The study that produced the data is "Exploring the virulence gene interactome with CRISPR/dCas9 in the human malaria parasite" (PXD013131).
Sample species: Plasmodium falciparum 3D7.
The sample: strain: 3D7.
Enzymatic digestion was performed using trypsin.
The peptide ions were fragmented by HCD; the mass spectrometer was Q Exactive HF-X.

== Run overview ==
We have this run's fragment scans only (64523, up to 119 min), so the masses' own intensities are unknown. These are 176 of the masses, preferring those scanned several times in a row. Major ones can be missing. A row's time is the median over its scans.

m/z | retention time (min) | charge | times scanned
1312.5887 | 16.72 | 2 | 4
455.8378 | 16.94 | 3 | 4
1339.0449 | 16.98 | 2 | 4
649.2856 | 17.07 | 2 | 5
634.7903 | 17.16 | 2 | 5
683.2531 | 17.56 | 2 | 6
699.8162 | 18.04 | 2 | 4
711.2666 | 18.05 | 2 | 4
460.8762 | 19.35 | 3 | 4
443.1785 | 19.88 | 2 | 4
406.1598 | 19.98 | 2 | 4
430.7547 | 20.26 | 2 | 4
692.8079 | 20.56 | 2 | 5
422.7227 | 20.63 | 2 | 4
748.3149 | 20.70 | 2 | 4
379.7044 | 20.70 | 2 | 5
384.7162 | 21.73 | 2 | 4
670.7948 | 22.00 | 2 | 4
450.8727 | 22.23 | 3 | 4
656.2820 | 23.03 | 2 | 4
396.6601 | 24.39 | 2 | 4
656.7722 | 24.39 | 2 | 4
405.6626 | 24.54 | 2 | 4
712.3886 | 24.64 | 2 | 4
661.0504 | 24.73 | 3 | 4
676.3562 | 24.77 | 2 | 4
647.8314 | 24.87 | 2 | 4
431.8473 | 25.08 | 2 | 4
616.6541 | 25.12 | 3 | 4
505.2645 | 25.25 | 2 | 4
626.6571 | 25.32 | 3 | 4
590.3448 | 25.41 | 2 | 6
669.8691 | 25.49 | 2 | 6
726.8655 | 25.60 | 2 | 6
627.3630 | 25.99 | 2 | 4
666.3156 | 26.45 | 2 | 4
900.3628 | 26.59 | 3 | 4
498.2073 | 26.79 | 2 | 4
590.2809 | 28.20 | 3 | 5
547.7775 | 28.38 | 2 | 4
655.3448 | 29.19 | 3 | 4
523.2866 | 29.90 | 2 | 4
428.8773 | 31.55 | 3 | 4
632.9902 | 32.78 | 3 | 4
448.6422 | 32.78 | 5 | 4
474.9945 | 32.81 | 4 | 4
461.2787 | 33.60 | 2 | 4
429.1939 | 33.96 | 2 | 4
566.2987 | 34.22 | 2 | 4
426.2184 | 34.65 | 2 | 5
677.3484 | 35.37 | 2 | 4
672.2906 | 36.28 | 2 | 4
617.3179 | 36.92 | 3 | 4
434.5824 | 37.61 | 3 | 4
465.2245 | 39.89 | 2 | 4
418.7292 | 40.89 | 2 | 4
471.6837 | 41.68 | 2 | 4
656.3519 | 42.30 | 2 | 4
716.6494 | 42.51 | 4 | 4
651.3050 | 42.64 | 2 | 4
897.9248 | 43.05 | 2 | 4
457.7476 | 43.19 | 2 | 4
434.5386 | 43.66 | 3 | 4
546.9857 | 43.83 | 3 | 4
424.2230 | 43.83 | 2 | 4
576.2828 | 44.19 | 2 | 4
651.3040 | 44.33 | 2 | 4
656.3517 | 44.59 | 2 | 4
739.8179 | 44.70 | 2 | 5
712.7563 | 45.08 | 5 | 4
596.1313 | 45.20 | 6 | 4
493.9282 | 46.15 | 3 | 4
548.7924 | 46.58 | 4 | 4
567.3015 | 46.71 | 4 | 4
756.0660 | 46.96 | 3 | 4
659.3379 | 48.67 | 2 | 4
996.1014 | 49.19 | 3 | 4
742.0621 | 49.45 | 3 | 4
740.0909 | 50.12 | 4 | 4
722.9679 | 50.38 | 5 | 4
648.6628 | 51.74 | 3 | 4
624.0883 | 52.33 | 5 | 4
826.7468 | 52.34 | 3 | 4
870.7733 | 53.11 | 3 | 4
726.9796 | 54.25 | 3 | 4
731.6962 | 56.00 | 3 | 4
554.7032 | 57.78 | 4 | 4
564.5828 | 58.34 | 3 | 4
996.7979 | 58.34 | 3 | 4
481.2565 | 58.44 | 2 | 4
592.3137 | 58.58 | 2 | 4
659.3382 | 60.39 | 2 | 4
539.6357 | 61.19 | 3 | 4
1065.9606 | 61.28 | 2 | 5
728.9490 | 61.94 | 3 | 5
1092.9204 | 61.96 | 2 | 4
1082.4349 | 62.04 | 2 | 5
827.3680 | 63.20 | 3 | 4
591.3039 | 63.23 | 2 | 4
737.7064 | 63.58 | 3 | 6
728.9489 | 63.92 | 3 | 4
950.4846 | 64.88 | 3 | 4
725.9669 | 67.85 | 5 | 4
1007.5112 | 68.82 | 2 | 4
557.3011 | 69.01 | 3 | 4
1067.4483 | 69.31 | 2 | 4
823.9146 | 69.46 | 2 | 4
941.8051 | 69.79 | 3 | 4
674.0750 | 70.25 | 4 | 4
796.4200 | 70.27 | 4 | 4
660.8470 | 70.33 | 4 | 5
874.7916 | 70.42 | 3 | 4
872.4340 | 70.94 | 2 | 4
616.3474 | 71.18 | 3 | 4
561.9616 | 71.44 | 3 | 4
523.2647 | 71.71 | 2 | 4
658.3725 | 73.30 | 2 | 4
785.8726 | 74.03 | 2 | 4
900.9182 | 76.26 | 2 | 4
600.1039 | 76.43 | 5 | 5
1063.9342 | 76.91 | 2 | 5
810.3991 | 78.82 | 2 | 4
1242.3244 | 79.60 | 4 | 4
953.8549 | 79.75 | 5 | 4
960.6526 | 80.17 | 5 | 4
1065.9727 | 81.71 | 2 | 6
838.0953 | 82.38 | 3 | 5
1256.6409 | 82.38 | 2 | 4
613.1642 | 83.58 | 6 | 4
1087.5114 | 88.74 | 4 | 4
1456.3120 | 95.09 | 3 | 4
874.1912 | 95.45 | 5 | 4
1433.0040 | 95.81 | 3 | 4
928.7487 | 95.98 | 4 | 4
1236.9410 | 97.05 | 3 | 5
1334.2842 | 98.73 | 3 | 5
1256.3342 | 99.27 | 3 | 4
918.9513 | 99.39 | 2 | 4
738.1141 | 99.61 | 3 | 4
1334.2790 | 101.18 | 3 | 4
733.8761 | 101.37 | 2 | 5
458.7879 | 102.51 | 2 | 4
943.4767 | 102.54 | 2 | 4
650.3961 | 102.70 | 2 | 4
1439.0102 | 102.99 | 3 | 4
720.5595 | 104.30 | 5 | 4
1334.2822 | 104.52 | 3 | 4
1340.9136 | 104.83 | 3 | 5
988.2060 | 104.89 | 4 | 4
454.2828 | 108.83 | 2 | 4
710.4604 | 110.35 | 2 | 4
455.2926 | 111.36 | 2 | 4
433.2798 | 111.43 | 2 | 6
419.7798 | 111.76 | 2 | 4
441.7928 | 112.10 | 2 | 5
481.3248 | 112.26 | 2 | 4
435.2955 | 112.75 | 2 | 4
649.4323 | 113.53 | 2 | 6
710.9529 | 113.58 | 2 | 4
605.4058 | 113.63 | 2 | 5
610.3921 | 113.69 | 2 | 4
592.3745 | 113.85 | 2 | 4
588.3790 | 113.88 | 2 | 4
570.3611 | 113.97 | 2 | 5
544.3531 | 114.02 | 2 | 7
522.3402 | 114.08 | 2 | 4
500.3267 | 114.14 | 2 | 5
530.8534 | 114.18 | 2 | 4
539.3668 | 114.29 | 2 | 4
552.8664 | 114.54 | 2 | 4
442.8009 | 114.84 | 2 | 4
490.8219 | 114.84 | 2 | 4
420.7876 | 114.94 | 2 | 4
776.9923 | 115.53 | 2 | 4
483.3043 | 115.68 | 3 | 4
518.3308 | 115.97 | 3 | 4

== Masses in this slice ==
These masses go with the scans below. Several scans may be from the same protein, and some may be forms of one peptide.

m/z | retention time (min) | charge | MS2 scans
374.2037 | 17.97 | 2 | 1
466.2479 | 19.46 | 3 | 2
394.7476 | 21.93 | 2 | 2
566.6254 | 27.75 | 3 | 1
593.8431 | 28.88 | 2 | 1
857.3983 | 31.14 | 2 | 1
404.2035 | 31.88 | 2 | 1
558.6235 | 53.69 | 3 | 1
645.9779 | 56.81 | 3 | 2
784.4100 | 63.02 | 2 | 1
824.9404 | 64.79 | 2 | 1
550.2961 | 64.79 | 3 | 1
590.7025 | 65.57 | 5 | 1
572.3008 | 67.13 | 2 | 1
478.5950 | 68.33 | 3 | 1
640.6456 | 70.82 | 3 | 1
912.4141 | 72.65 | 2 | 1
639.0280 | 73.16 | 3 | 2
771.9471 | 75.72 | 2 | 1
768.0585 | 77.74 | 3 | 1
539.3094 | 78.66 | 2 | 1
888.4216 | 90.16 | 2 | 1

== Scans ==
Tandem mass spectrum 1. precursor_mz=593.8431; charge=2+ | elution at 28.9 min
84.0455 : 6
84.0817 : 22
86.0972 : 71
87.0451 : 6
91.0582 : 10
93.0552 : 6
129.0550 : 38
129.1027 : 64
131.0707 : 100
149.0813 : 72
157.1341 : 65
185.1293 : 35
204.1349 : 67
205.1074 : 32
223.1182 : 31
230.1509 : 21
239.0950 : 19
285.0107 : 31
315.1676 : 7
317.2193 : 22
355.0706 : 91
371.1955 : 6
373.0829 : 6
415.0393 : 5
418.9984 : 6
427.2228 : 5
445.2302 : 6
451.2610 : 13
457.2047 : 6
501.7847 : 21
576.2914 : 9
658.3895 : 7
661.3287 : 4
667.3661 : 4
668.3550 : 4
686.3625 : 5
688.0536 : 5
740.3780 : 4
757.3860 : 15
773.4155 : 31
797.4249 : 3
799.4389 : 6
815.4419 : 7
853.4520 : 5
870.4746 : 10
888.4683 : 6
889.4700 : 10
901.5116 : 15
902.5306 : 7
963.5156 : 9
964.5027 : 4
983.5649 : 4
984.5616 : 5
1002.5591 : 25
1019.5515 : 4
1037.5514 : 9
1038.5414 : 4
Suggested sequence: ALTKDNNLLGK 0.99
Annotated peaks:
84.0455 : 6 ?
84.0817 : 22 imm(K-17)
86.0972 : 71 imm(L/I)
87.0451 : 6 ?
91.0582 : 10 ?
93.0552 : 6 ?
129.0550 : 38 ?
129.1027 : 64 y1-18
131.0707 : 100 ?
149.0813 : 72 ?
157.1341 : 65 a2
185.1293 : 35 b2
204.1349 : 67 y2
205.1074 : 32 ?
223.1182 : 31 ?
230.1509 : 21 ?
239.0950 : 19 ?
285.0107 : 31 ?
315.1676 : 7 ?
317.2193 : 22 y3
355.0706 : 91 ?
371.1955 : 6 ?
373.0829 : 6 ?
415.0393 : 5 ?
418.9984 : 6 ?
427.2228 : 5 b8-17(2+)
445.2302 : 6 ?
451.2610 : 13 y8(2+)
457.2047 : 6 internal-DNNL
501.7847 : 21 y9(2+)
576.2914 : 9 ?
658.3895 : 7 y6
661.3287 : 4 ?
667.3661 : 4 ?
668.3550 : 4 ?
686.3625 : 5 ?
688.0536 : 5 ?
740.3780 : 4 ?
757.3860 : 15 b7
773.4155 : 31 y7
797.4249 : 3 ?
799.4389 : 6 ?
815.4419 : 7 ?
853.4520 : 5 b8-17
870.4746 : 10 b8
888.4683 : 6 ?
889.4700 : 10 ?
901.5116 : 15 y8
902.5306 : 7 ?
963.5156 : 9 ?
964.5027 : 4 ?
983.5649 : 4 b9
984.5616 : 5 b9 iso1
1002.5591 : 25 y9
1019.5515 : 4 ?
1037.5514 : 9 ?
1038.5414 : 4 ?

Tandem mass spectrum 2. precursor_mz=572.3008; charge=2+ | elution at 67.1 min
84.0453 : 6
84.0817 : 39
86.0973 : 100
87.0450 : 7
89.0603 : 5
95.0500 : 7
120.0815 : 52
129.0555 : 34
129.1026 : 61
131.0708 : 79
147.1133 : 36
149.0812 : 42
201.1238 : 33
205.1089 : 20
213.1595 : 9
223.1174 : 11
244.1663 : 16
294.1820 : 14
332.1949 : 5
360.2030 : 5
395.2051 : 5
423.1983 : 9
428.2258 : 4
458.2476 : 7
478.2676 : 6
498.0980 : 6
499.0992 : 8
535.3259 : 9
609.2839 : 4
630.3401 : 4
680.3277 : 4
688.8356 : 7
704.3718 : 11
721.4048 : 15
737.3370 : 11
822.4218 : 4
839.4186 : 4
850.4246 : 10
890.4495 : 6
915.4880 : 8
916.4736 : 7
Suggested sequence: DLGHWAGLFK 0.99
Annotated peaks:
84.0453 : 6 ?
84.0817 : 39 imm(K-17)
86.0973 : 100 imm(L/I)
87.0450 : 7 ?
89.0603 : 5 ?
95.0500 : 7 ?
120.0815 : 52 imm(F)
129.0555 : 34 ?
129.1026 : 61 y1-18
131.0708 : 79 ?
147.1133 : 36 y1
149.0812 : 42 ?
201.1238 : 33 a2
205.1089 : 20 ?
213.1595 : 9 ?
223.1174 : 11 ?
244.1663 : 16 ?
294.1820 : 14 y2
332.1949 : 5 ?
360.2030 : 5 ?
395.2051 : 5 a4
423.1983 : 9 b4
428.2258 : 4 ?
458.2476 : 7 y8(2+)
478.2676 : 6 ?
498.0980 : 6 ?
499.0992 : 8 ?
535.3259 : 9 y5
609.2839 : 4 b5
630.3401 : 4 ?
680.3277 : 4 ?
688.8356 : 7 ?
704.3718 : 11 ?
721.4048 : 15 y6
737.3370 : 11 b7
822.4218 : 4 ?
839.4186 : 4 ?
850.4246 : 10 b8
890.4495 : 6 ?
915.4880 : 8 y8
916.4736 : 7 ?

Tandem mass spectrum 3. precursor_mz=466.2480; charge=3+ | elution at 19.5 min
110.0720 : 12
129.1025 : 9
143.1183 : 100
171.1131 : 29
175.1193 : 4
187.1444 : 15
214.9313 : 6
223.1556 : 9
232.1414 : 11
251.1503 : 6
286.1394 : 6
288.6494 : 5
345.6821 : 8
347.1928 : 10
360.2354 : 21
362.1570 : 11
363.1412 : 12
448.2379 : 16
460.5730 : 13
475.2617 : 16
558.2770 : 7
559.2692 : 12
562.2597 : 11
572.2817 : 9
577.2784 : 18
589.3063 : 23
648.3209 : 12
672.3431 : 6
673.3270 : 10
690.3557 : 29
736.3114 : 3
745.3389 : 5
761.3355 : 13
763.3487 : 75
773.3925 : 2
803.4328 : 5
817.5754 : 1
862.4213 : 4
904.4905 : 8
Suggested sequence: QNHITITNDKGR 0.99
Annotated peaks:
110.0720 : 12 imm(H)
129.1025 : 9 ?
143.1183 : 100 ?
171.1131 : 29 ?
175.1193 : 4 y1
187.1444 : 15 ?
214.9313 : 6 ?
223.1556 : 9 ?
232.1414 : 11 y2
251.1503 : 6 ?
286.1394 : 6 ?
288.6494 : 5 b5-18(2+)
345.6821 : 8 y6(2+)
347.1928 : 10 ?
360.2354 : 21 y3
362.1570 : 11 b3-18
363.1412 : 12 b3-17
448.2379 : 16 ?
460.5730 : 13 parent-17(3+)
475.2617 : 16 y4
558.2770 : 7 ?
559.2692 : 12 ?
562.2597 : 11 ?
572.2817 : 9 y5-17
577.2784 : 18 b5-17
589.3063 : 23 y5
648.3209 : 12 ?
672.3431 : 6 y6-18
673.3270 : 10 y6-17
690.3557 : 29 y6
736.3114 : 3 ?
745.3389 : 5 ?
761.3355 : 13 ?
763.3487 : 75 ?
773.3925 : 2 ?
803.4328 : 5 y7
817.5754 : 1 ?
862.4213 : 4 ?
904.4905 : 8 y8
Looks chimeric with: AVDAETAEK [z=2] - 171.1131: b2 | 286.1394: b3 | 347.1928: y3 | 448.2379: y4 | 648.3209: y6 | 763.3487: y7 | 862.4213: y8

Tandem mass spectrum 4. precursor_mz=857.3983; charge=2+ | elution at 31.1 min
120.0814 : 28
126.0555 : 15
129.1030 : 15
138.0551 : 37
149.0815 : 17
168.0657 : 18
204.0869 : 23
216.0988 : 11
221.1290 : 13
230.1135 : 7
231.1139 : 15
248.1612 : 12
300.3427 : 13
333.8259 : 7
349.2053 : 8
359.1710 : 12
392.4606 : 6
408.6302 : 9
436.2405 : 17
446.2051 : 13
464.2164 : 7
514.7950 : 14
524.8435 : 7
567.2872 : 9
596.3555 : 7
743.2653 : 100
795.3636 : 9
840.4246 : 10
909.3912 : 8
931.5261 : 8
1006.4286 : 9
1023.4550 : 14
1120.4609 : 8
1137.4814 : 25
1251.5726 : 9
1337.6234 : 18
Suggested sequence: FTQSLNNNNNMSTTK 0.99
Annotated peaks:
120.0814 : 28 imm(F)
126.0555 : 15 ?
129.1030 : 15 y1-18
138.0551 : 37 ?
149.0815 : 17 ?
168.0657 : 18 ?
204.0869 : 23 ?
216.0988 : 11 ?
221.1290 : 13 a2
230.1135 : 7 ?
231.1139 : 15 b2-18
248.1612 : 12 y2
300.3427 : 13 ?
333.8259 : 7 ?
349.2053 : 8 y3
359.1710 : 12 b3-18
392.4606 : 6 ?
408.6302 : 9 ?
436.2405 : 17 y4
446.2051 : 13 b4-18
464.2164 : 7 b4
514.7950 : 14 ?
524.8435 : 7 ?
567.2872 : 9 y5
596.3555 : 7 ?
743.2653 : 100 ?
795.3636 : 9 y7
840.4246 : 10 ?
909.3912 : 8 ?
931.5261 : 8 ?
1006.4286 : 9 y9-17
1023.4550 : 14 y9
1120.4609 : 8 y10-17
1137.4814 : 25 y10
1251.5726 : 9 ?
1337.6234 : 18 y12

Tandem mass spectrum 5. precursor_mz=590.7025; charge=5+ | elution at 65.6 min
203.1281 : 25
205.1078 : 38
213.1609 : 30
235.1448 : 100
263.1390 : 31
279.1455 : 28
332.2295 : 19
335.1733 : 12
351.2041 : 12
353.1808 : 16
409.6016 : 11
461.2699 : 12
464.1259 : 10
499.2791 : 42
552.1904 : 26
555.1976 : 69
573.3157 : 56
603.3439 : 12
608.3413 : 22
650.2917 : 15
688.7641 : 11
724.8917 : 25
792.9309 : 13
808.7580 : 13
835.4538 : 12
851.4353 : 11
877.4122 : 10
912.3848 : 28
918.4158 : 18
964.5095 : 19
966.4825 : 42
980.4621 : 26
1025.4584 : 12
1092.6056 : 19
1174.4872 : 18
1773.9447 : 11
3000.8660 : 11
Suggested sequence: VYFDPAHESGAINVNEIKENIFEGKK selected as M+1 0.90
Annotated peaks:
203.1281 : 25 ?
205.1078 : 38 ?
213.1609 : 30 ?
235.1448 : 100 a2
263.1390 : 31 b2
279.1455 : 28 ?
332.2295 : 19 y3
335.1733 : 12 ?
351.2041 : 12 ?
353.1808 : 16 ?
409.6016 : 11 ?
461.2699 : 12 y4
464.1259 : 10 ?
499.2791 : 42 ?
552.1904 : 26 ?
555.1976 : 69 ?
573.3157 : 56 ?
603.3439 : 12 y10(2+)
608.3413 : 22 y5
650.2917 : 15 ?
688.7641 : 11 ?
724.8917 : 25 y12(2+)
792.9309 : 13 ?
808.7580 : 13 y22(3+)
835.4538 : 12 ?
851.4353 : 11 ?
877.4122 : 10 ?
912.3848 : 28 ?
918.4158 : 18 ?
964.5095 : 19 y8
966.4825 : 42 ?
980.4621 : 26 ?
1025.4584 : 12 ?
1092.6056 : 19 y9
1174.4872 : 18 ?
1773.9447 : 11 ?
3000.8660 : 11 ?

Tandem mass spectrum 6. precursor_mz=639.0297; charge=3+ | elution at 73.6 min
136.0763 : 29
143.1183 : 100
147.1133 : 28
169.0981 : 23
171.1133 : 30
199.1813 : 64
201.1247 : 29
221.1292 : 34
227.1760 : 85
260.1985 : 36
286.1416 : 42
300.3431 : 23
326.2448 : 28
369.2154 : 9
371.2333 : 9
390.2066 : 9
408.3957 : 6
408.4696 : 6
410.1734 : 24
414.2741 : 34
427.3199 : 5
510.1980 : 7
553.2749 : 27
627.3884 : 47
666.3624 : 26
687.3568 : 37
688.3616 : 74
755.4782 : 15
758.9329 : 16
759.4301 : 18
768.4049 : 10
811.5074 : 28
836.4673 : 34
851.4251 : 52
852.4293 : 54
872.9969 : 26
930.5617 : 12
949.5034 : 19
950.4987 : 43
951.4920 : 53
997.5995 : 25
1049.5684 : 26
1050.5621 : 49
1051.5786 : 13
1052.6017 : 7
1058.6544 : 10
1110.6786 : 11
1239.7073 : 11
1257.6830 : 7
Suggested sequence: GLDISEEIKNSLLKDIK 0.90
Annotated peaks:
136.0763 : 29 ?
143.1183 : 100 a2
147.1133 : 28 y1
169.0981 : 23 ?
171.1133 : 30 b2
199.1813 : 64 ?
201.1247 : 29 ?
221.1292 : 34 ?
227.1760 : 85 ?
260.1985 : 36 y2
286.1416 : 42 b3
300.3431 : 23 ?
326.2448 : 28 ?
369.2154 : 9 ?
371.2333 : 9 internal-EIK
390.2066 : 9 ?
408.3957 : 6 ?
408.4696 : 6 ?
410.1734 : 24 ?
414.2741 : 34 ?
427.3199 : 5 ?
510.1980 : 7 ?
553.2749 : 27 ?
627.3884 : 47 ?
666.3624 : 26 ?
687.3568 : 37 ?
688.3616 : 74 ?
755.4782 : 15 ?
758.9329 : 16 y13(2+)
759.4301 : 18 y13(2+) iso1
768.4049 : 10 ?
811.5074 : 28 ?
836.4673 : 34 ?
851.4251 : 52 ?
852.4293 : 54 ?
872.9969 : 26 y15(2+)
930.5617 : 12 y8
949.5034 : 19 ?
950.4987 : 43 ?
951.4920 : 53 ?
997.5995 : 25 ?
1049.5684 : 26 ?
1050.5621 : 49 ?
1051.5786 : 13 ?
1052.6017 : 7 ?
1058.6544 : 10 y9
1110.6786 : 11 ?
1239.7073 : 11 ?
1257.6830 : 7 ?

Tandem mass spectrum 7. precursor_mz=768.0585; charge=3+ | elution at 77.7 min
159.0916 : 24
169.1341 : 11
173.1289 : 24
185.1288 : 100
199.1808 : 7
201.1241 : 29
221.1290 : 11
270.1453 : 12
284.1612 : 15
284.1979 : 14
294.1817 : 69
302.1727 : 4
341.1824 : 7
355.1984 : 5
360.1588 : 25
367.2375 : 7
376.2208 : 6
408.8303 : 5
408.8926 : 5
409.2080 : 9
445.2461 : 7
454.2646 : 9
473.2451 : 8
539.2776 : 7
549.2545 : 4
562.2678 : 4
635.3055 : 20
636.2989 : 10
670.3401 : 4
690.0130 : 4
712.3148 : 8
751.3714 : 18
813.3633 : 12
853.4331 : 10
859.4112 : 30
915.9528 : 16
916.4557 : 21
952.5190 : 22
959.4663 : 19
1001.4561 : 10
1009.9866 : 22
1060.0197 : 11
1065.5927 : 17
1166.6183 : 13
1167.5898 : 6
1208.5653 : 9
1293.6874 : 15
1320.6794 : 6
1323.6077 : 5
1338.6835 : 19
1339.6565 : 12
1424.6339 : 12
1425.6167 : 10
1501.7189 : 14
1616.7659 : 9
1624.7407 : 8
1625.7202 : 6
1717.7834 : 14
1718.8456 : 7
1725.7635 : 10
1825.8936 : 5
Suggested sequence: IAVTSLTDYGDVIRYPEDFK 0.99
Annotated peaks:
159.0916 : 24 ?
169.1341 : 11 ?
173.1289 : 24 internal-VT-28
185.1288 : 100 b2
199.1808 : 7 ?
201.1241 : 29 internal-VT
221.1290 : 11 ?
270.1453 : 12 ?
284.1612 : 15 internal-TSL-18
284.1979 : 14 b3
294.1817 : 69 y2
302.1727 : 4 internal-TSL
341.1824 : 7 ?
355.1984 : 5 ?
360.1588 : 25 ?
367.2375 : 7 b4-18
376.2208 : 6 ?
408.8303 : 5 ?
408.8926 : 5 ?
409.2080 : 9 y3
445.2461 : 7 ?
454.2646 : 9 b5-18
473.2451 : 8 ?
539.2776 : 7 ?
549.2545 : 4 ?
562.2678 : 4 ?
635.3055 : 20 y5
636.2989 : 10 ?
670.3401 : 4 ?
690.0130 : 4 ?
712.3148 : 8 ?
751.3714 : 18 y12(2+)
813.3633 : 12 ?
853.4331 : 10 ?
859.4112 : 30 y14(2+)
915.9528 : 16 y15(2+)
916.4557 : 21 y15(2+) iso1
952.5190 : 22 ?
959.4663 : 19 y16(2+)
1001.4561 : 10 ?
1009.9866 : 22 y17(2+)
1060.0197 : 11 ?
1065.5927 : 17 ?
1166.6183 : 13 y9
1167.5898 : 6 ?
1208.5653 : 9 ?
1293.6874 : 15 ?
1320.6794 : 6 y11-18
1323.6077 : 5 ?
1338.6835 : 19 y11
1339.6565 : 12 ?
1424.6339 : 12 ?
1425.6167 : 10 ?
1501.7189 : 14 y12
1616.7659 : 9 y13
1624.7407 : 8 ?
1625.7202 : 6 ?
1717.7834 : 14 ?
1718.8456 : 7 ?
1725.7635 : 10 ?
1825.8936 : 5 ?

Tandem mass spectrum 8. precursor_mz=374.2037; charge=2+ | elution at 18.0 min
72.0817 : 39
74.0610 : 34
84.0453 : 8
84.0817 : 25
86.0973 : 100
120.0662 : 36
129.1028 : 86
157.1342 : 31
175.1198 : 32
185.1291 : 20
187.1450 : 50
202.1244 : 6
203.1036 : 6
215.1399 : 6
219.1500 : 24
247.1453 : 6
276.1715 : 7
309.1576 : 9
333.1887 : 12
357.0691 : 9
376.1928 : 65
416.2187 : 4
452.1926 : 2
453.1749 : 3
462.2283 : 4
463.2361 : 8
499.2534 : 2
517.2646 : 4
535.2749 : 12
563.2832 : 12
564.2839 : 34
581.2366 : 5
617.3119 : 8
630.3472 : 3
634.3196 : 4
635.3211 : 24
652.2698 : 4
Suggested sequence: IATEASR 0.99
Annotated peaks:
72.0817 : 39 ?
74.0610 : 34 imm(T)
84.0453 : 8 imm(E-18)
84.0817 : 25 ?
86.0973 : 100 imm(L/I)
120.0662 : 36 ?
129.1028 : 86 ?
157.1342 : 31 a2
175.1198 : 32 y1
185.1291 : 20 b2
187.1450 : 50 ?
202.1244 : 6 ?
203.1036 : 6 ?
215.1399 : 6 ?
219.1500 : 24 ?
247.1453 : 6 ?
276.1715 : 7 ?
309.1576 : 9 ?
333.1887 : 12 y3
357.0691 : 9 ?
376.1928 : 65 ?
416.2187 : 4 ?
452.1926 : 2 ?
453.1749 : 3 ?
462.2283 : 4 y4
463.2361 : 8 ?
499.2534 : 2 ?
517.2646 : 4 ?
535.2749 : 12 ?
563.2832 : 12 y5
564.2839 : 34 ?
581.2366 : 5 ?
617.3119 : 8 ?
630.3472 : 3 ?
634.3196 : 4 y6
635.3211 : 24 ?
652.2698 : 4 ?

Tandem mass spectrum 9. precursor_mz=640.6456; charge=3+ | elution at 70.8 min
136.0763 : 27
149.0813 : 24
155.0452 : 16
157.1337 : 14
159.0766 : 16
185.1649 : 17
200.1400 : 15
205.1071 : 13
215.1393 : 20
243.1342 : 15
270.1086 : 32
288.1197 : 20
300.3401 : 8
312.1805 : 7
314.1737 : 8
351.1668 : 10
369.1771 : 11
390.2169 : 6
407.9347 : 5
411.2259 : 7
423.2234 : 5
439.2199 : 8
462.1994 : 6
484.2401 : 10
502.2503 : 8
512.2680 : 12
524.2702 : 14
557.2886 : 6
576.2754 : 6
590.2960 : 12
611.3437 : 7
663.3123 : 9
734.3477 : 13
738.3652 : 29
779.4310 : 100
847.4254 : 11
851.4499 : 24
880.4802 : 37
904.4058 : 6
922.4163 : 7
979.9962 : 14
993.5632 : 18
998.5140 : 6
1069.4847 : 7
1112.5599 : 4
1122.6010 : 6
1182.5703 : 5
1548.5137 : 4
Suggested sequence: KSM(ox)NIMNSFLVDTFEK 0.85
Annotated peaks:
136.0763 : 27 ?
149.0813 : 24 ?
155.0452 : 16 ?
157.1337 : 14 ?
159.0766 : 16 ?
185.1649 : 17 ?
200.1400 : 15 ?
205.1071 : 13 ?
215.1393 : 20 ?
243.1342 : 15 ?
270.1086 : 32 ?
288.1197 : 20 ?
300.3401 : 8 ?
312.1805 : 7 ?
314.1737 : 8 ?
351.1668 : 10 ?
369.1771 : 11 ?
390.2169 : 6 ?
407.9347 : 5 ?
411.2259 : 7 ?
423.2234 : 5 y3
439.2199 : 8 ?
462.1994 : 6 ?
484.2401 : 10 ?
502.2503 : 8 ?
512.2680 : 12 ?
524.2702 : 14 y4
557.2886 : 6 ?
576.2754 : 6 ?
590.2960 : 12 b5
611.3437 : 7 ?
663.3123 : 9 ?
734.3477 : 13 ?
738.3652 : 29 y6
779.4310 : 100 ?
847.4254 : 11 ?
851.4499 : 24 y7
880.4802 : 37 ?
904.4058 : 6 b8-18
922.4163 : 7 b8
979.9962 : 14 ?
993.5632 : 18 ?
998.5140 : 6 y8
1069.4847 : 7 b9
1112.5599 : 4 ?
1122.6010 : 6 ?
1182.5703 : 5 b10
1548.5137 : 4 ?

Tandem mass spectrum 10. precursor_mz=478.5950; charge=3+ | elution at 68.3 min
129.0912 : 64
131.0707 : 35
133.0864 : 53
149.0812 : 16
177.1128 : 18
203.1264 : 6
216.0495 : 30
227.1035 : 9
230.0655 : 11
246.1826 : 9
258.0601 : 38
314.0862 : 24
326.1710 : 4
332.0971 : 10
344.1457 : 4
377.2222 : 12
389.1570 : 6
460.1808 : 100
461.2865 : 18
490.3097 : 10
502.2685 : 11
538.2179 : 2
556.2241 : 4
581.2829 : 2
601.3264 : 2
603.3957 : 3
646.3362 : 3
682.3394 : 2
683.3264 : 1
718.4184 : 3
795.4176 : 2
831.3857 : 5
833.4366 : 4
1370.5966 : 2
Suggested sequence: KFPEVDDLIMVK 0.90
Annotated peaks:
129.0912 : 64 ?
131.0707 : 35 ?
133.0864 : 53 ?
149.0812 : 16 ?
177.1128 : 18 ?
203.1264 : 6 ?
216.0495 : 30 ?
227.1035 : 9 ?
230.0655 : 11 ?
246.1826 : 9 y2
258.0601 : 38 ?
314.0862 : 24 ?
326.1710 : 4 ?
332.0971 : 10 ?
344.1457 : 4 ?
377.2222 : 12 y3
389.1570 : 6 ?
460.1808 : 100 ?
461.2865 : 18 ?
490.3097 : 10 y4
502.2685 : 11 b4
538.2179 : 2 ?
556.2241 : 4 ?
581.2829 : 2 ?
601.3264 : 2 b5
603.3957 : 3 y5
646.3362 : 3 ?
682.3394 : 2 ?
683.3264 : 1 ?
718.4184 : 3 y6
795.4176 : 2 ?
831.3857 : 5 b7
833.4366 : 4 y7
1370.5966 : 2 ?

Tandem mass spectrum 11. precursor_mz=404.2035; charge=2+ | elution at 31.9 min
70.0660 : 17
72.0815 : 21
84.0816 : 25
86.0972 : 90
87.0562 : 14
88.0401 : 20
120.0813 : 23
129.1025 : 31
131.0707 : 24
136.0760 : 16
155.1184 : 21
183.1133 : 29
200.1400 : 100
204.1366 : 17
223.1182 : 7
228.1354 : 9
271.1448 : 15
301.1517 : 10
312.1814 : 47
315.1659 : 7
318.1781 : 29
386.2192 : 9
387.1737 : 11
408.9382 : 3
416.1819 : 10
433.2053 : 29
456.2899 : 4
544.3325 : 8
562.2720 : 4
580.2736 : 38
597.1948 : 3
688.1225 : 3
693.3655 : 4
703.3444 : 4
Suggested sequence: NLFDNGK 0.99
Annotated peaks:
70.0660 : 17 ?
72.0815 : 21 ?
84.0816 : 25 imm(K-17)
86.0972 : 90 imm(L/I)
87.0562 : 14 a1
88.0401 : 20 imm(D)
120.0813 : 23 imm(F)
129.1025 : 31 y1-18
131.0707 : 24 ?
136.0760 : 16 ?
155.1184 : 21 ?
183.1133 : 29 ?
200.1400 : 100 a2
204.1366 : 17 y2
223.1182 : 7 ?
228.1354 : 9 b2
271.1448 : 15 ?
301.1517 : 10 y3-17
312.1814 : 47 ?
315.1659 : 7 ?
318.1781 : 29 y3
386.2192 : 9 ?
387.1737 : 11 ?
408.9382 : 3 ?
416.1819 : 10 y4-17
433.2053 : 29 y4
456.2899 : 4 ?
544.3325 : 8 ?
562.2720 : 4 ?
580.2736 : 38 y5
597.1948 : 3 ?
688.1225 : 3 ?
693.3655 : 4 y6
703.3444 : 4 ?

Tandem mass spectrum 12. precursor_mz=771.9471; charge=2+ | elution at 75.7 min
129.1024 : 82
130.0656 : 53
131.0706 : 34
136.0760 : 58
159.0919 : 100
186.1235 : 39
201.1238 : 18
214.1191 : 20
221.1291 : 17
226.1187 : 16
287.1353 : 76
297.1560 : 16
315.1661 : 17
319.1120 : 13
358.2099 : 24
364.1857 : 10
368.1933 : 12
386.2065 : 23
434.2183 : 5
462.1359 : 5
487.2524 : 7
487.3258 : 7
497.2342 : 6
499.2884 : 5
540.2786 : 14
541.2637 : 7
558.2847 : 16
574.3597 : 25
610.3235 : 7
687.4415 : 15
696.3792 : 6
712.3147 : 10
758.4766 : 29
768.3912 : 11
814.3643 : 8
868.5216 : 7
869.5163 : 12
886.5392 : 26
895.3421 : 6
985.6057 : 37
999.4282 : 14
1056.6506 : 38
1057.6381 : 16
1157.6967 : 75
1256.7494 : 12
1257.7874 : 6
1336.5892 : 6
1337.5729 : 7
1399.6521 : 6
Suggested sequence: TANVTAVQAISNILK 0.99
Annotated peaks:
129.1024 : 82 y1-18
130.0656 : 53 ?
131.0706 : 34 ?
136.0760 : 58 ?
159.0919 : 100 ?
186.1235 : 39 internal-NV-28
201.1238 : 18 internal-VT
214.1191 : 20 internal-NV
221.1291 : 17 ?
226.1187 : 16 ?
287.1353 : 76 b3
297.1560 : 16 internal-NVT-18
315.1661 : 17 internal-NVT
319.1120 : 13 ?
358.2099 : 24 a4
364.1857 : 10 ?
368.1933 : 12 b4-18
386.2065 : 23 b4
434.2183 : 5 ?
462.1359 : 5 ?
487.2524 : 7 b5
487.3258 : 7 y4
497.2342 : 6 ?
499.2884 : 5 ?
540.2786 : 14 b6-18
541.2637 : 7 b6-17
558.2847 : 16 b6
574.3597 : 25 y5
610.3235 : 7 ?
687.4415 : 15 y6
696.3792 : 6 ?
712.3147 : 10 ?
758.4766 : 29 y7
768.3912 : 11 b8-17
814.3643 : 8 ?
868.5216 : 7 y8-18
869.5163 : 12 y8-17
886.5392 : 26 y8
895.3421 : 6 ?
985.6057 : 37 y9
999.4282 : 14 ?
1056.6506 : 38 y10
1057.6381 : 16 ?
1157.6967 : 75 y11
1256.7494 : 12 y12
1257.7874 : 6 ?
1336.5892 : 6 ?
1337.5729 : 7 ?
1399.6521 : 6 ?

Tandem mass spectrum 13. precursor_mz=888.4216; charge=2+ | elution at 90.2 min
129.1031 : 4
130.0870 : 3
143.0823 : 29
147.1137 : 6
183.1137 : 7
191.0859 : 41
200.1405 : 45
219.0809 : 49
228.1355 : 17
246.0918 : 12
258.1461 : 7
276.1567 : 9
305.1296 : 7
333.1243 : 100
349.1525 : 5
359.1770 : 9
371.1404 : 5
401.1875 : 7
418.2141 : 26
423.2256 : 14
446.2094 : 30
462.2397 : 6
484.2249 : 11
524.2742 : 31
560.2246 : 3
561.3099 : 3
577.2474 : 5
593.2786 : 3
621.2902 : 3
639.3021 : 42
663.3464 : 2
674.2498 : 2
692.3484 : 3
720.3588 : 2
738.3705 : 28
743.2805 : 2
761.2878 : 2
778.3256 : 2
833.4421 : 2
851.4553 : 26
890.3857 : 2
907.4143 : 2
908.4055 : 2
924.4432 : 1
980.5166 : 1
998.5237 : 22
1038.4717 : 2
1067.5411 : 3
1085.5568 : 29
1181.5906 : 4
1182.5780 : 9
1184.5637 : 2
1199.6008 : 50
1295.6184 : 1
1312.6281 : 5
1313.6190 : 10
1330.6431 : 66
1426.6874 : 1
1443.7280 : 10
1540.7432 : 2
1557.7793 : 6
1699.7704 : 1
Against scan 9, the neutral mass is about 144.09 Da lighter. Recurring here: scan 9's y3, y4, y6, y7 and y8. Shifted by that mass: scan 9's b5 to 446.2094 (b4 here), b8 to 778.3256 (b7 here), b10 to 1038.4717 (b9 here).
Suggested sequence: SMNIMNSFLVDTFEK 0.99
Annotated peaks:
129.1031 : 4 y1-18
130.0870 : 3 y1-17
143.0823 : 29 ?
147.1137 : 6 y1
183.1137 : 7 ?
191.0859 : 41 a2
200.1405 : 45 internal-NI-28
219.0809 : 49 b2
228.1355 : 17 internal-NI
246.0918 : 12 internal-MN
258.1461 : 7 y2-18
276.1567 : 9 y2
305.1296 : 7 a3
333.1243 : 100 b3
349.1525 : 5 internal-NSF
359.1770 : 9 internal-MNI
371.1404 : 5 ?
401.1875 : 7 ?
418.2141 : 26 a4
423.2256 : 14 y3
446.2094 : 30 b4
462.2397 : 6 internal-NSFL
484.2249 : 11 ?
524.2742 : 31 y4
560.2246 : 3 b5-17
561.3099 : 3 ?
577.2474 : 5 b5
593.2786 : 3 ?
621.2902 : 3 y5-18
639.3021 : 42 y5
663.3464 : 2 ?
674.2498 : 2 ?
692.3484 : 3 ?
720.3588 : 2 y6-18
738.3705 : 28 y6
743.2805 : 2 ?
761.2878 : 2 ?
778.3256 : 2 b7
833.4421 : 2 y7-18
851.4553 : 26 y7
890.3857 : 2 ?
907.4143 : 2 ?
908.4055 : 2 ?
924.4432 : 1 ?
980.5166 : 1 y8-18
998.5237 : 22 y8
1038.4717 : 2 b9
1067.5411 : 3 y9-18
1085.5568 : 29 y9
1181.5906 : 4 y10-18
1182.5780 : 9 y10-17
1184.5637 : 2 ?
1199.6008 : 50 y10
1295.6184 : 1 ?
1312.6281 : 5 y11-18
1313.6190 : 10 y11-17
1330.6431 : 66 y11
1426.6874 : 1 y12-17
1443.7280 : 10 y12
1540.7432 : 2 y13-17
1557.7793 : 6 y13
1699.7704 : 1 ?

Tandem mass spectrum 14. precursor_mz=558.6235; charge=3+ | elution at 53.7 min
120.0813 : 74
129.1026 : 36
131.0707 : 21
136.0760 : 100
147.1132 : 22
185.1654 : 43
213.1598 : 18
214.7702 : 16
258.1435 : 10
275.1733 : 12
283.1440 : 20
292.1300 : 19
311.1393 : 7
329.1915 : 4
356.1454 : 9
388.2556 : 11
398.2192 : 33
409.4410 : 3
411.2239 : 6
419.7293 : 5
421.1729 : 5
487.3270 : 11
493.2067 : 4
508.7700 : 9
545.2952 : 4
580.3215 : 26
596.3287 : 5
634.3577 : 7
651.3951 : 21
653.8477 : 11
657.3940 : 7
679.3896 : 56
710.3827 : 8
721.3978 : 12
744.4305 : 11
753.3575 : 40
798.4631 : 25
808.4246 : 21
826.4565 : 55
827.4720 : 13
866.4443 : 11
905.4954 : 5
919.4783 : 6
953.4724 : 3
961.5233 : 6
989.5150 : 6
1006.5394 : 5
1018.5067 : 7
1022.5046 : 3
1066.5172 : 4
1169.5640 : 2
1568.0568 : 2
Suggested sequence: LFHPEEISSM(ox)VLQK 0.99
Annotated peaks:
120.0813 : 74 imm(F)
129.1026 : 36 y1-18
131.0707 : 21 ?
136.0760 : 100 ?
147.1132 : 22 y1
185.1654 : 43 ?
213.1598 : 18 ?
214.7702 : 16 ?
258.1435 : 10 y2-17
275.1733 : 12 y2
283.1440 : 20 ?
292.1300 : 19 ?
311.1393 : 7 ?
329.1915 : 4 ?
356.1454 : 9 internal-PEE
388.2556 : 11 y3
398.2192 : 33 b3
409.4410 : 3 ?
411.2239 : 6 ?
419.7293 : 5 ?
421.1729 : 5 internal-SSM(ox)V
487.3270 : 11 y4
493.2067 : 4 internal-HPEE
508.7700 : 9 ?
545.2952 : 4 ?
580.3215 : 26 ?
596.3287 : 5 ?
634.3577 : 7 y5
651.3951 : 21 ?
653.8477 : 11 ?
657.3940 : 7 y6-64
679.3896 : 56 ?
710.3827 : 8 ?
721.3978 : 12 y6
744.4305 : 11 y7-64
753.3575 : 40 b6
798.4631 : 25 ?
808.4246 : 21 y7
826.4565 : 55 ?
827.4720 : 13 ?
866.4443 : 11 b7
905.4954 : 5 ?
919.4783 : 6 ?
953.4724 : 3 b8
961.5233 : 6 ?
989.5150 : 6 ?
1006.5394 : 5 ?
1018.5067 : 7 ?
1022.5046 : 3 b9-18
1066.5172 : 4 ?
1169.5640 : 2 ?
1568.0568 : 2 ?

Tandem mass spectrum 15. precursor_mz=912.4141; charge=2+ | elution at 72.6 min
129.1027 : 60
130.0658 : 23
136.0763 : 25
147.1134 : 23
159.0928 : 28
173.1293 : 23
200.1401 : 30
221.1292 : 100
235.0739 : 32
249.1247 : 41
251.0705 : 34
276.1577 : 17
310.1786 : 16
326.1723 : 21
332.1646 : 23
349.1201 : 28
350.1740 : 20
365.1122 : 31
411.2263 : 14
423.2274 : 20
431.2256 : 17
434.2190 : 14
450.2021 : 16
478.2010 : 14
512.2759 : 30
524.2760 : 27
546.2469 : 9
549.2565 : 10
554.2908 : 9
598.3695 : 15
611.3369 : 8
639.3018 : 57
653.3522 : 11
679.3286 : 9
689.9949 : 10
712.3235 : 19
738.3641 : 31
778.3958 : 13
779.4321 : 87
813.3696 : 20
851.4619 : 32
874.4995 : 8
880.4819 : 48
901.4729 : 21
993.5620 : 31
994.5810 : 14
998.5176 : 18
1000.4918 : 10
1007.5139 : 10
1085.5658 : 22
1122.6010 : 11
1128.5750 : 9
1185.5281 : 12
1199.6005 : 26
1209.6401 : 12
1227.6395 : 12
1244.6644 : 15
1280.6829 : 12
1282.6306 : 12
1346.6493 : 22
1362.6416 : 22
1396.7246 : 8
Compared with scan 13, the neutral mass is about 47.98 Da heavier. The peaks in common include scan 13's y3, y4, y5, y6, y7, y8, y9 and y10.
Suggested sequence: SM(diox)NIM(ox)NSFLVDTFEK 0.85
Annotated peaks:
129.1027 : 60 y1-18
130.0658 : 23 ?
136.0763 : 25 ?
147.1134 : 23 y1
159.0928 : 28 ?
173.1293 : 23 ?
200.1401 : 30 ?
221.1292 : 100 ?
235.0739 : 32 ?
249.1247 : 41 ?
251.0705 : 34 b2
276.1577 : 17 y2
310.1786 : 16 ?
326.1723 : 21 ?
332.1646 : 23 ?
349.1201 : 28 internal-M(ox)NS
350.1740 : 20 ?
365.1122 : 31 b3
411.2263 : 14 ?
423.2274 : 20 y3
431.2256 : 17 ?
434.2190 : 14 ?
450.2021 : 16 a4
478.2010 : 14 b4
512.2759 : 30 ?
524.2760 : 27 y4
546.2469 : 9 ?
549.2565 : 10 ?
554.2908 : 9 ?
598.3695 : 15 ?
611.3369 : 8 ?
639.3018 : 57 y5
653.3522 : 11 ?
679.3286 : 9 ?
689.9949 : 10 ?
712.3235 : 19 ?
738.3641 : 31 y6
778.3958 : 13 y13-18(2+)
779.4321 : 87 ?
813.3696 : 20 ?
851.4619 : 32 y7
874.4995 : 8 ?
880.4819 : 48 ?
901.4729 : 21 ?
993.5620 : 31 ?
994.5810 : 14 ?
998.5176 : 18 y8
1000.4918 : 10 ?
1007.5139 : 10 ?
1085.5658 : 22 y9
1122.6010 : 11 ?
1128.5750 : 9 ?
1185.5281 : 12 b10
1199.6005 : 26 y10
1209.6401 : 12 ?
1227.6395 : 12 ?
1244.6644 : 15 ?
1280.6829 : 12 ?
1282.6306 : 12 y11-64
1346.6493 : 22 y11
1362.6416 : 22 ?
1396.7246 : 8 ?

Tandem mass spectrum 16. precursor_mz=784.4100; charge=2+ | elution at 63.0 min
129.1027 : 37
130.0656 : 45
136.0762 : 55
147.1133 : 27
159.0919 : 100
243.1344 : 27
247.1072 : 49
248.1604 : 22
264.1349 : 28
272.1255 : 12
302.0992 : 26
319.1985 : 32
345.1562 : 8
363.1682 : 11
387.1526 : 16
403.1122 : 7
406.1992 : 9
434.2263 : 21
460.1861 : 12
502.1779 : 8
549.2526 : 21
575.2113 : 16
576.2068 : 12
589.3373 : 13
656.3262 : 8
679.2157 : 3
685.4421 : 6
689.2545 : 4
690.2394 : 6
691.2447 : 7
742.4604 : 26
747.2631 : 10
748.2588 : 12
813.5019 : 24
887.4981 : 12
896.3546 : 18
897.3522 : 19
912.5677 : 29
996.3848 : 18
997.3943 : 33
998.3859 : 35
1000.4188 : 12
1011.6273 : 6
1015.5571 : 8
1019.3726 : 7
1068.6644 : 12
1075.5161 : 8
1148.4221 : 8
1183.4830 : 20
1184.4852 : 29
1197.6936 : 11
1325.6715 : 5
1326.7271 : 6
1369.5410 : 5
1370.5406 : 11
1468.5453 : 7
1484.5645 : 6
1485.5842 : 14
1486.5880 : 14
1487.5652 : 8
Suggested sequence: LEYFQNALGNVATK 0.99
Annotated peaks:
129.1027 : 37 y1-18
130.0656 : 45 ?
136.0762 : 55 imm(Y)
147.1133 : 27 y1
159.0919 : 100 ?
243.1344 : 27 b2
247.1072 : 49 ?
248.1604 : 22 y2
264.1349 : 28 ?
272.1255 : 12 ?
302.0992 : 26 ?
319.1985 : 32 y3
345.1562 : 8 ?
363.1682 : 11 ?
387.1526 : 16 ?
403.1122 : 7 ?
406.1992 : 9 b3
434.2263 : 21 ?
460.1861 : 12 ?
502.1779 : 8 ?
549.2526 : 21 ?
575.2113 : 16 ?
576.2068 : 12 ?
589.3373 : 13 y6
656.3262 : 8 ?
679.2157 : 3 ?
685.4421 : 6 ?
689.2545 : 4 ?
690.2394 : 6 ?
691.2447 : 7 ?
742.4604 : 26 ?
747.2631 : 10 ?
748.2588 : 12 ?
813.5019 : 24 ?
887.4981 : 12 y9
896.3546 : 18 ?
897.3522 : 19 ?
912.5677 : 29 ?
996.3848 : 18 ?
997.3943 : 33 ?
998.3859 : 35 ?
1000.4188 : 12 ?
1011.6273 : 6 ?
1015.5571 : 8 y10
1019.3726 : 7 ?
1068.6644 : 12 ?
1075.5161 : 8 ?
1148.4221 : 8 ?
1183.4830 : 20 ?
1184.4852 : 29 ?
1197.6936 : 11 ?
1325.6715 : 5 ?
1326.7271 : 6 ?
1369.5410 : 5 ?
1370.5406 : 11 ?
1468.5453 : 7 ?
1484.5645 : 6 ?
1485.5842 : 14 ?
1486.5880 : 14 ?
1487.5652 : 8 ?

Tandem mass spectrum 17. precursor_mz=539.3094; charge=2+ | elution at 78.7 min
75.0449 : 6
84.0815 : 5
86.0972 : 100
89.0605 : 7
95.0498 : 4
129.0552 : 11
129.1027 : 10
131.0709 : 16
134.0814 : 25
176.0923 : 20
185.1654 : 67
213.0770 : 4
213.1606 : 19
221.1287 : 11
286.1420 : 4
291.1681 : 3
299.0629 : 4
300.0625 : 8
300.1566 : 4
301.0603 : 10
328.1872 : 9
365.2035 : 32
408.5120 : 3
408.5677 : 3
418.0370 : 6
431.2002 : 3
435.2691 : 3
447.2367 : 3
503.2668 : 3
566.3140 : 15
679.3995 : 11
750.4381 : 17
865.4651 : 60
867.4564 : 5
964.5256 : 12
Suggested sequence: IVDALMIFR 0.99
Annotated peaks:
75.0449 : 6 ?
84.0815 : 5 ?
86.0972 : 100 imm(L/I)
89.0605 : 7 ?
95.0498 : 4 ?
129.0552 : 11 ?
129.1027 : 10 ?
131.0709 : 16 ?
134.0814 : 25 ?
176.0923 : 20 ?
185.1654 : 67 a2
213.0770 : 4 ?
213.1606 : 19 b2
221.1287 : 11 ?
286.1420 : 4 internal-VDA
291.1681 : 3 ?
299.0629 : 4 ?
300.0625 : 8 ?
300.1566 : 4 internal-DAL
301.0603 : 10 ?
328.1872 : 9 b3
365.2035 : 32 ?
408.5120 : 3 ?
408.5677 : 3 ?
418.0370 : 6 ?
431.2002 : 3 internal-DALM
435.2691 : 3 y3
447.2367 : 3 ?
503.2668 : 3 ?
566.3140 : 15 y4
679.3995 : 11 y5
750.4381 : 17 y6
865.4651 : 60 y7
867.4564 : 5 ?
964.5256 : 12 y8

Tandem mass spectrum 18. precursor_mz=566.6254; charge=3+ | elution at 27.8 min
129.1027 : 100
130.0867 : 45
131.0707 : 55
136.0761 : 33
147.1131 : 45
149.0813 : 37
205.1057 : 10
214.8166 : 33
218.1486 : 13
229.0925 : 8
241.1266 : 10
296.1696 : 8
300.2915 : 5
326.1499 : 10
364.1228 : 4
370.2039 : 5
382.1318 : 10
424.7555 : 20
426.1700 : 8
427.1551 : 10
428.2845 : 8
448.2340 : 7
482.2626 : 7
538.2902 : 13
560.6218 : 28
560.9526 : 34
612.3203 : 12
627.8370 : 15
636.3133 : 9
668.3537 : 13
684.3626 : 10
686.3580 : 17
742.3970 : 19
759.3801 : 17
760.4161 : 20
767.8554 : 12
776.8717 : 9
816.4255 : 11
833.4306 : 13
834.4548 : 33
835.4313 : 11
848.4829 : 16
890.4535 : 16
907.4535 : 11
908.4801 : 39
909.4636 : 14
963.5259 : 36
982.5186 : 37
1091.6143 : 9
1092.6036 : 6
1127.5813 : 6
Suggested sequence: QSNNYKDYTRPLAK 0.99
Annotated peaks:
129.1027 : 100 y1-18
130.0867 : 45 y1-17
131.0707 : 55 ?
136.0761 : 33 imm(Y)
147.1131 : 45 y1
149.0813 : 37 ?
205.1057 : 10 ?
214.8166 : 33 ?
218.1486 : 13 y2
229.0925 : 8 ?
241.1266 : 10 ?
296.1696 : 8 ?
300.2915 : 5 ?
326.1499 : 10 ?
364.1228 : 4 ?
370.2039 : 5 ?
382.1318 : 10 ?
424.7555 : 20 y7(2+)
426.1700 : 8 b4-18
427.1551 : 10 b4-17
428.2845 : 8 y4
448.2340 : 7 ?
482.2626 : 7 y8(2+)
538.2902 : 13 ?
560.6218 : 28 parent-18(3+)
560.9526 : 34 parent-17(3+)
612.3203 : 12 ?
627.8370 : 15 y10(2+)
636.3133 : 9 ?
668.3537 : 13 ?
684.3626 : 10 ?
686.3580 : 17 ?
742.3970 : 19 ?
759.3801 : 17 ?
760.4161 : 20 ?
767.8554 : 12 b13-17(2+)
776.8717 : 9 y13-17(2+)
816.4255 : 11 ?
833.4306 : 13 ?
834.4548 : 33 ?
835.4313 : 11 ?
848.4829 : 16 y7
890.4535 : 16 ?
907.4535 : 11 ?
908.4801 : 39 ?
909.4636 : 14 ?
963.5259 : 36 y8
982.5186 : 37 ?
1091.6143 : 9 y9
1092.6036 : 6 ?
1127.5813 : 6 ?

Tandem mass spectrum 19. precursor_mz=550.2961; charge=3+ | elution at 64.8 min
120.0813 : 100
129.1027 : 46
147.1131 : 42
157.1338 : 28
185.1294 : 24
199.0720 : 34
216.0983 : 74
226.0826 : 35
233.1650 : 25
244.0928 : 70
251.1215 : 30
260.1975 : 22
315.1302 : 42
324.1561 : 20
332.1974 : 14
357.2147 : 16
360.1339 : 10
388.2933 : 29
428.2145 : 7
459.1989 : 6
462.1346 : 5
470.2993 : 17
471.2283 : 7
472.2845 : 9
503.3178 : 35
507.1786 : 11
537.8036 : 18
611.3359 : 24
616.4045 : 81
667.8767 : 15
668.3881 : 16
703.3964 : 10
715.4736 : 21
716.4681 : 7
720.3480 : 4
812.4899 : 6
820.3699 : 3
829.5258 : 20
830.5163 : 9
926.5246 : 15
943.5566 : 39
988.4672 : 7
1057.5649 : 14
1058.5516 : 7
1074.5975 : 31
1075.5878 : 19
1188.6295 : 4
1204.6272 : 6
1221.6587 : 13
Suggested sequence: NEALFMNNVIDKIK 0.99
Annotated peaks:
120.0813 : 100 imm(F)
129.1027 : 46 y1-18
147.1131 : 42 y1
157.1338 : 28 internal-AL-28
185.1294 : 24 internal-AL
199.0720 : 34 ?
216.0983 : 74 a2
226.0826 : 35 b2-18
233.1650 : 25 ?
244.0928 : 70 b2
251.1215 : 30 ?
260.1975 : 22 y2
315.1302 : 42 b3
324.1561 : 20 ?
332.1974 : 14 internal-ALF
357.2147 : 16 internal-IDK
360.1339 : 10 internal-MNN
388.2933 : 29 y3
428.2145 : 7 b4
459.1989 : 6 internal-MNNV
462.1346 : 5 ?
470.2993 : 17 internal-IDKI
471.2283 : 7 ?
472.2845 : 9 y8(2+)
503.3178 : 35 y4
507.1786 : 11 ?
537.8036 : 18 y9(2+)
611.3359 : 24 y10(2+)
616.4045 : 81 y5
667.8767 : 15 y11(2+)
668.3881 : 16 ?
703.3964 : 10 y12(2+)
715.4736 : 21 y6
716.4681 : 7 ?
720.3480 : 4 ?
812.4899 : 6 y7-17
820.3699 : 3 b7
829.5258 : 20 y7
830.5163 : 9 ?
926.5246 : 15 y8-17
943.5566 : 39 y8
988.4672 : 7 ?
1057.5649 : 14 y9-17
1058.5516 : 7 ?
1074.5975 : 31 y9
1075.5878 : 19 ?
1188.6295 : 4 ?
1204.6272 : 6 y10-17
1221.6587 : 13 y10

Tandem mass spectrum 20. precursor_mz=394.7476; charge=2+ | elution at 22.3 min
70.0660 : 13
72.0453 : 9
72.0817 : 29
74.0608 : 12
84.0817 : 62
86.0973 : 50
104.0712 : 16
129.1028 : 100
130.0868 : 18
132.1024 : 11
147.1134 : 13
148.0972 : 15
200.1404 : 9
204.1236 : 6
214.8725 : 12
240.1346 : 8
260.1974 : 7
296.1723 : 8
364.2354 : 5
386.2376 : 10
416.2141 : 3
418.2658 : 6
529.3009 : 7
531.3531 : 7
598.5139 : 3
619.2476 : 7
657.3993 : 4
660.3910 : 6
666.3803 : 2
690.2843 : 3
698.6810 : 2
Suggested sequence: KEISAKL 0.99
Annotated peaks:
70.0660 : 13 ?
72.0453 : 9 ?
72.0817 : 29 ?
74.0608 : 12 ?
84.0817 : 62 imm(K-17)
86.0973 : 50 imm(L/I)
104.0712 : 16 ?
129.1028 : 100 ?
130.0868 : 18 ?
132.1024 : 11 y1
147.1134 : 13 ?
148.0972 : 15 ?
200.1404 : 9 ?
204.1236 : 6 ?
214.8725 : 12 ?
240.1346 : 8 b2-18
260.1974 : 7 y2
296.1723 : 8 ?
364.2354 : 5 ?
386.2376 : 10 parent-17(2+)
416.2141 : 3 ?
418.2658 : 6 y4
529.3009 : 7 b5
531.3531 : 7 y5
598.5139 : 3 ?
619.2476 : 7 ?
657.3993 : 4 b6
660.3910 : 6 y6
666.3803 : 2 ?
690.2843 : 3 ?
698.6810 : 2 ?

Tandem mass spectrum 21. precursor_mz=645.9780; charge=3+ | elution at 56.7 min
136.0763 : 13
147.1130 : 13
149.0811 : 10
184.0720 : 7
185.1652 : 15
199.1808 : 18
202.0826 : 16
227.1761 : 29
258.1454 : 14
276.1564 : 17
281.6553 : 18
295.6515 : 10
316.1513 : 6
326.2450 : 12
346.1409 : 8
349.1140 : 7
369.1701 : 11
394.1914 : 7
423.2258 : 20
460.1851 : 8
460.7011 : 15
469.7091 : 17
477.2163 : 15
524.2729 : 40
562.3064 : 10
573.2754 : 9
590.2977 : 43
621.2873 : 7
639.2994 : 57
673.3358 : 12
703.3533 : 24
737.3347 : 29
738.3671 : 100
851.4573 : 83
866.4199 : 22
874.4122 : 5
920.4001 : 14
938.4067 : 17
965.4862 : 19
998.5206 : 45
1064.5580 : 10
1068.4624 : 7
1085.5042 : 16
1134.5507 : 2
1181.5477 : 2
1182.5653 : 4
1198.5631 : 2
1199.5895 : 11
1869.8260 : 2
Compared with scan 9, the neutral mass is about 16.00 Da heavier. Shared peaks include that scan's b5, y3, y4, y6, y7 and y8. Shifted by that mass: scan 9's b8 to 938.4067, b10 to 1198.5631.
Suggested sequence: KSM(ox)NIM(ox)NSFLVDTFEK 0.99
Annotated peaks:
136.0763 : 13 ?
147.1130 : 13 y1
149.0811 : 10 ?
184.0720 : 7 internal-NS-18
185.1652 : 15 ?
199.1808 : 18 ?
202.0826 : 16 internal-NS
227.1761 : 29 ?
258.1454 : 14 y2-18
276.1564 : 17 y2
281.6553 : 18 ?
295.6515 : 10 b5(2+)
316.1513 : 6 internal-VDT
326.2450 : 12 ?
346.1409 : 8 b3-17
349.1140 : 7 ?
369.1701 : 11 b6(2+)
394.1914 : 7 ?
423.2258 : 20 y3
460.1851 : 8 b4-17
460.7011 : 15 b8-18(2+)
469.7091 : 17 b8(2+)
477.2163 : 15 b4
524.2729 : 40 y4
562.3064 : 10 a5
573.2754 : 9 b5-17
590.2977 : 43 b5
621.2873 : 7 y5-18
639.2994 : 57 y5
673.3358 : 12 b6-64
703.3533 : 24 ?
737.3347 : 29 b6
738.3671 : 100 y6
851.4573 : 83 y7
866.4199 : 22 ?
874.4122 : 5 b8-64
920.4001 : 14 b8-18
938.4067 : 17 b8
965.4862 : 19 ?
998.5206 : 45 y8
1064.5580 : 10 ?
1068.4624 : 7 b9-17
1085.5042 : 16 ?
1134.5507 : 2 ?
1181.5477 : 2 b10-17
1182.5653 : 4 y10-17
1198.5631 : 2 b10
1199.5895 : 11 y10
1869.8260 : 2 ?

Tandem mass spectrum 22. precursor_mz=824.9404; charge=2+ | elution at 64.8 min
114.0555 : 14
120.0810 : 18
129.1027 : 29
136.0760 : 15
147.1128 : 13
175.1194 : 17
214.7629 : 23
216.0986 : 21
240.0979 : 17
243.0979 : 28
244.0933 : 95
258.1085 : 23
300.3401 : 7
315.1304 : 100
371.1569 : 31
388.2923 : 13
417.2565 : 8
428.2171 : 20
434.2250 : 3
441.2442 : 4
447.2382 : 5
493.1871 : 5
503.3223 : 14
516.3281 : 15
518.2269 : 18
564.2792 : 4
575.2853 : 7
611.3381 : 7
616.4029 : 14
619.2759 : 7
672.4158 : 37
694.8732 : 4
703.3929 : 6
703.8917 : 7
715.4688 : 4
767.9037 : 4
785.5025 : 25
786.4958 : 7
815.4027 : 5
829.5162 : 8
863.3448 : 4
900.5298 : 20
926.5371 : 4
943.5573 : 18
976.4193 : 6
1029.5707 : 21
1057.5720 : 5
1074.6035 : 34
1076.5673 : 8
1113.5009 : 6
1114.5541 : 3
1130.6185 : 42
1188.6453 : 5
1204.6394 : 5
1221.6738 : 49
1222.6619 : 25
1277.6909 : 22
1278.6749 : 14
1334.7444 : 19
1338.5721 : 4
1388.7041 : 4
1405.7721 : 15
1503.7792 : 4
The same neutral mass as scan 19, at another charge and at about the same time. Recurring here: scan 19's y5, y6, y7, y8, y9, y10, y10(2+) and y12(2+).
Suggested sequence: NEALFMNNVIDKIK 0.99
Annotated peaks:
114.0555 : 14 ?
120.0810 : 18 imm(F)
129.1027 : 29 y1-18
136.0760 : 15 ?
147.1128 : 13 y1
175.1194 : 17 ?
214.7629 : 23 ?
216.0986 : 21 a2
240.0979 : 17 ?
243.0979 : 28 ?
244.0933 : 95 b2
258.1085 : 23 ?
300.3401 : 7 ?
315.1304 : 100 b3
371.1569 : 31 ?
388.2923 : 13 y3
417.2565 : 8 ?
428.2171 : 20 b4
434.2250 : 3 ?
441.2442 : 4 internal-NNVI
447.2382 : 5 ?
493.1871 : 5 ?
503.3223 : 14 y4
516.3281 : 15 ?
518.2269 : 18 ?
564.2792 : 4 ?
575.2853 : 7 b5
611.3381 : 7 y10(2+)
616.4029 : 14 y5
619.2759 : 7 ?
672.4158 : 37 ?
694.8732 : 4 y12-17(2+)
703.3929 : 6 y12(2+)
703.8917 : 7 y12(2+) iso1
715.4688 : 4 y6
767.9037 : 4 y13(2+)
785.5025 : 25 ?
786.4958 : 7 ?
815.4027 : 5 ?
829.5162 : 8 y7
863.3448 : 4 ?
900.5298 : 20 ?
926.5371 : 4 y8-17
943.5573 : 18 y8
976.4193 : 6 ?
1029.5707 : 21 ?
1057.5720 : 5 y9-17
1074.6035 : 34 y9
1076.5673 : 8 ?
1113.5009 : 6 ?
1114.5541 : 3 ?
1130.6185 : 42 ?
1188.6453 : 5 ?
1204.6394 : 5 y10-17
1221.6738 : 49 y10
1222.6619 : 25 ?
1277.6909 : 22 ?
1278.6749 : 14 ?
1334.7444 : 19 y11
1338.5721 : 4 ?
1388.7041 : 4 ?
1405.7721 : 15 y12
1503.7792 : 4 ?

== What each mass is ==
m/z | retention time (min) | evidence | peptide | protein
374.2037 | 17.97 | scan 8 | IATEASR | Histone H2B (Q8IIV1)
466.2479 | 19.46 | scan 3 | QNHITITNDKGR | Heat shock 70 kDa protein (P11144)
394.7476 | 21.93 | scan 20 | KEISAKL | 60S ribosomal protein L7a (Q8ILL2)
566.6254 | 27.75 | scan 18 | QSNNYKDYTRPLAK | Eukaryotic translation initiation factor 4E (O97266)
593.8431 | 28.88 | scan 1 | ALTKDNNLLGK | Heat shock 70 kDa protein (P11144)
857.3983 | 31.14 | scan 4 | FTQSLNNNNNMSTTK | Inner membrane complex protein 1f, putative (A0A5K1K988)
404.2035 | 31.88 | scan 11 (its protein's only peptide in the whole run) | NLFDNGK | Eukaryotic translation initiation factor 5A (Q8I603) (rests on one peptide)
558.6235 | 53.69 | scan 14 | LFHPEEISSM(ox)VLQK | Heat shock 70 kDa protein (P11144)
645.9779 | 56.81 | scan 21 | KSM(ox)NIM(ox)NSFLVDTFEK | Histone H2B (Q8IIV1)
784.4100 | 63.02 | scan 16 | LEYFQNALGNVATK | Phospholipid or glycerol acyltransferase, putative (Q8I310)
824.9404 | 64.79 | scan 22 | NEALFMNNVIDKIK | 60S ribosomal protein L6, putative (A0A5K1K8V8)
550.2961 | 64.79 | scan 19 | NEALFMNNVIDKIK | 60S ribosomal protein L6, putative (A0A5K1K8V8)
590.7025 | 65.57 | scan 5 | VYFDPAHESGAINVNEIKENIFEGKK selected as M+1 | ERC
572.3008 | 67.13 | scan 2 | DLGHWAGLFK | RPS12
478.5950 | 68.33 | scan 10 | KFPEVDDLIMVK | eIF2alpha
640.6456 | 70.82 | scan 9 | KSM(ox)NIMNSFLVDTFEK | Histone H2B (Q8IIV1)
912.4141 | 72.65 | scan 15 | SM(diox)NIM(ox)NSFLVDTFEK | Histone H2B (Q8IIV1)
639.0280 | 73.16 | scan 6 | GLDISEEIKNSLLKDIK | eIF2alpha
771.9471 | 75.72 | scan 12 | TANVTAVQAISNILK | T-complex protein 1 subunit alpha (Q8II43)
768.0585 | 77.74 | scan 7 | IAVTSLTDYGDVIRYPEDFK | ERC
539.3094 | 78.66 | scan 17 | IVDALMIFR | Eukaryotic translation initiation factor 4E (O97266)
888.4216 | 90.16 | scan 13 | SMNIMNSFLVDTFEK | Histone H2B (Q8IIV1)

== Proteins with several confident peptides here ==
- Scans 1, 3 and 14: 3 peptides of Heat shock 70 kDa protein (P11144). These scans cover residues 125-138, 461-471 and 511-522 of its 681 residues.
- Scans 5 and 7: 2 peptides of Endoplasmic reticulum-resident calcium binding protein (ERC, Q8IIR7). These scans cover residues 238-263 and 276-295 of its 343 residues.
- Scans 6 and 10: 2 peptides of Eukaryotic translation initiation factor 2 subunit 1 (eIF2alpha, Q8IBH7). These scans cover residues 19-30 and 165-181 of its 329 residues.
- Scans 8, 9, 13, 15 and 21: 3 peptides of Histone H2B (PF3D7_1105100, Q8IIV1). These scans cover residues 50-72 of its 117 residues.
- Scans 17 and 18: 2 peptides of Eukaryotic translation initiation factor 4E (PF3D7_0315100, O97266). These scans cover residues 50-63 and 100-108 of its 227 residues.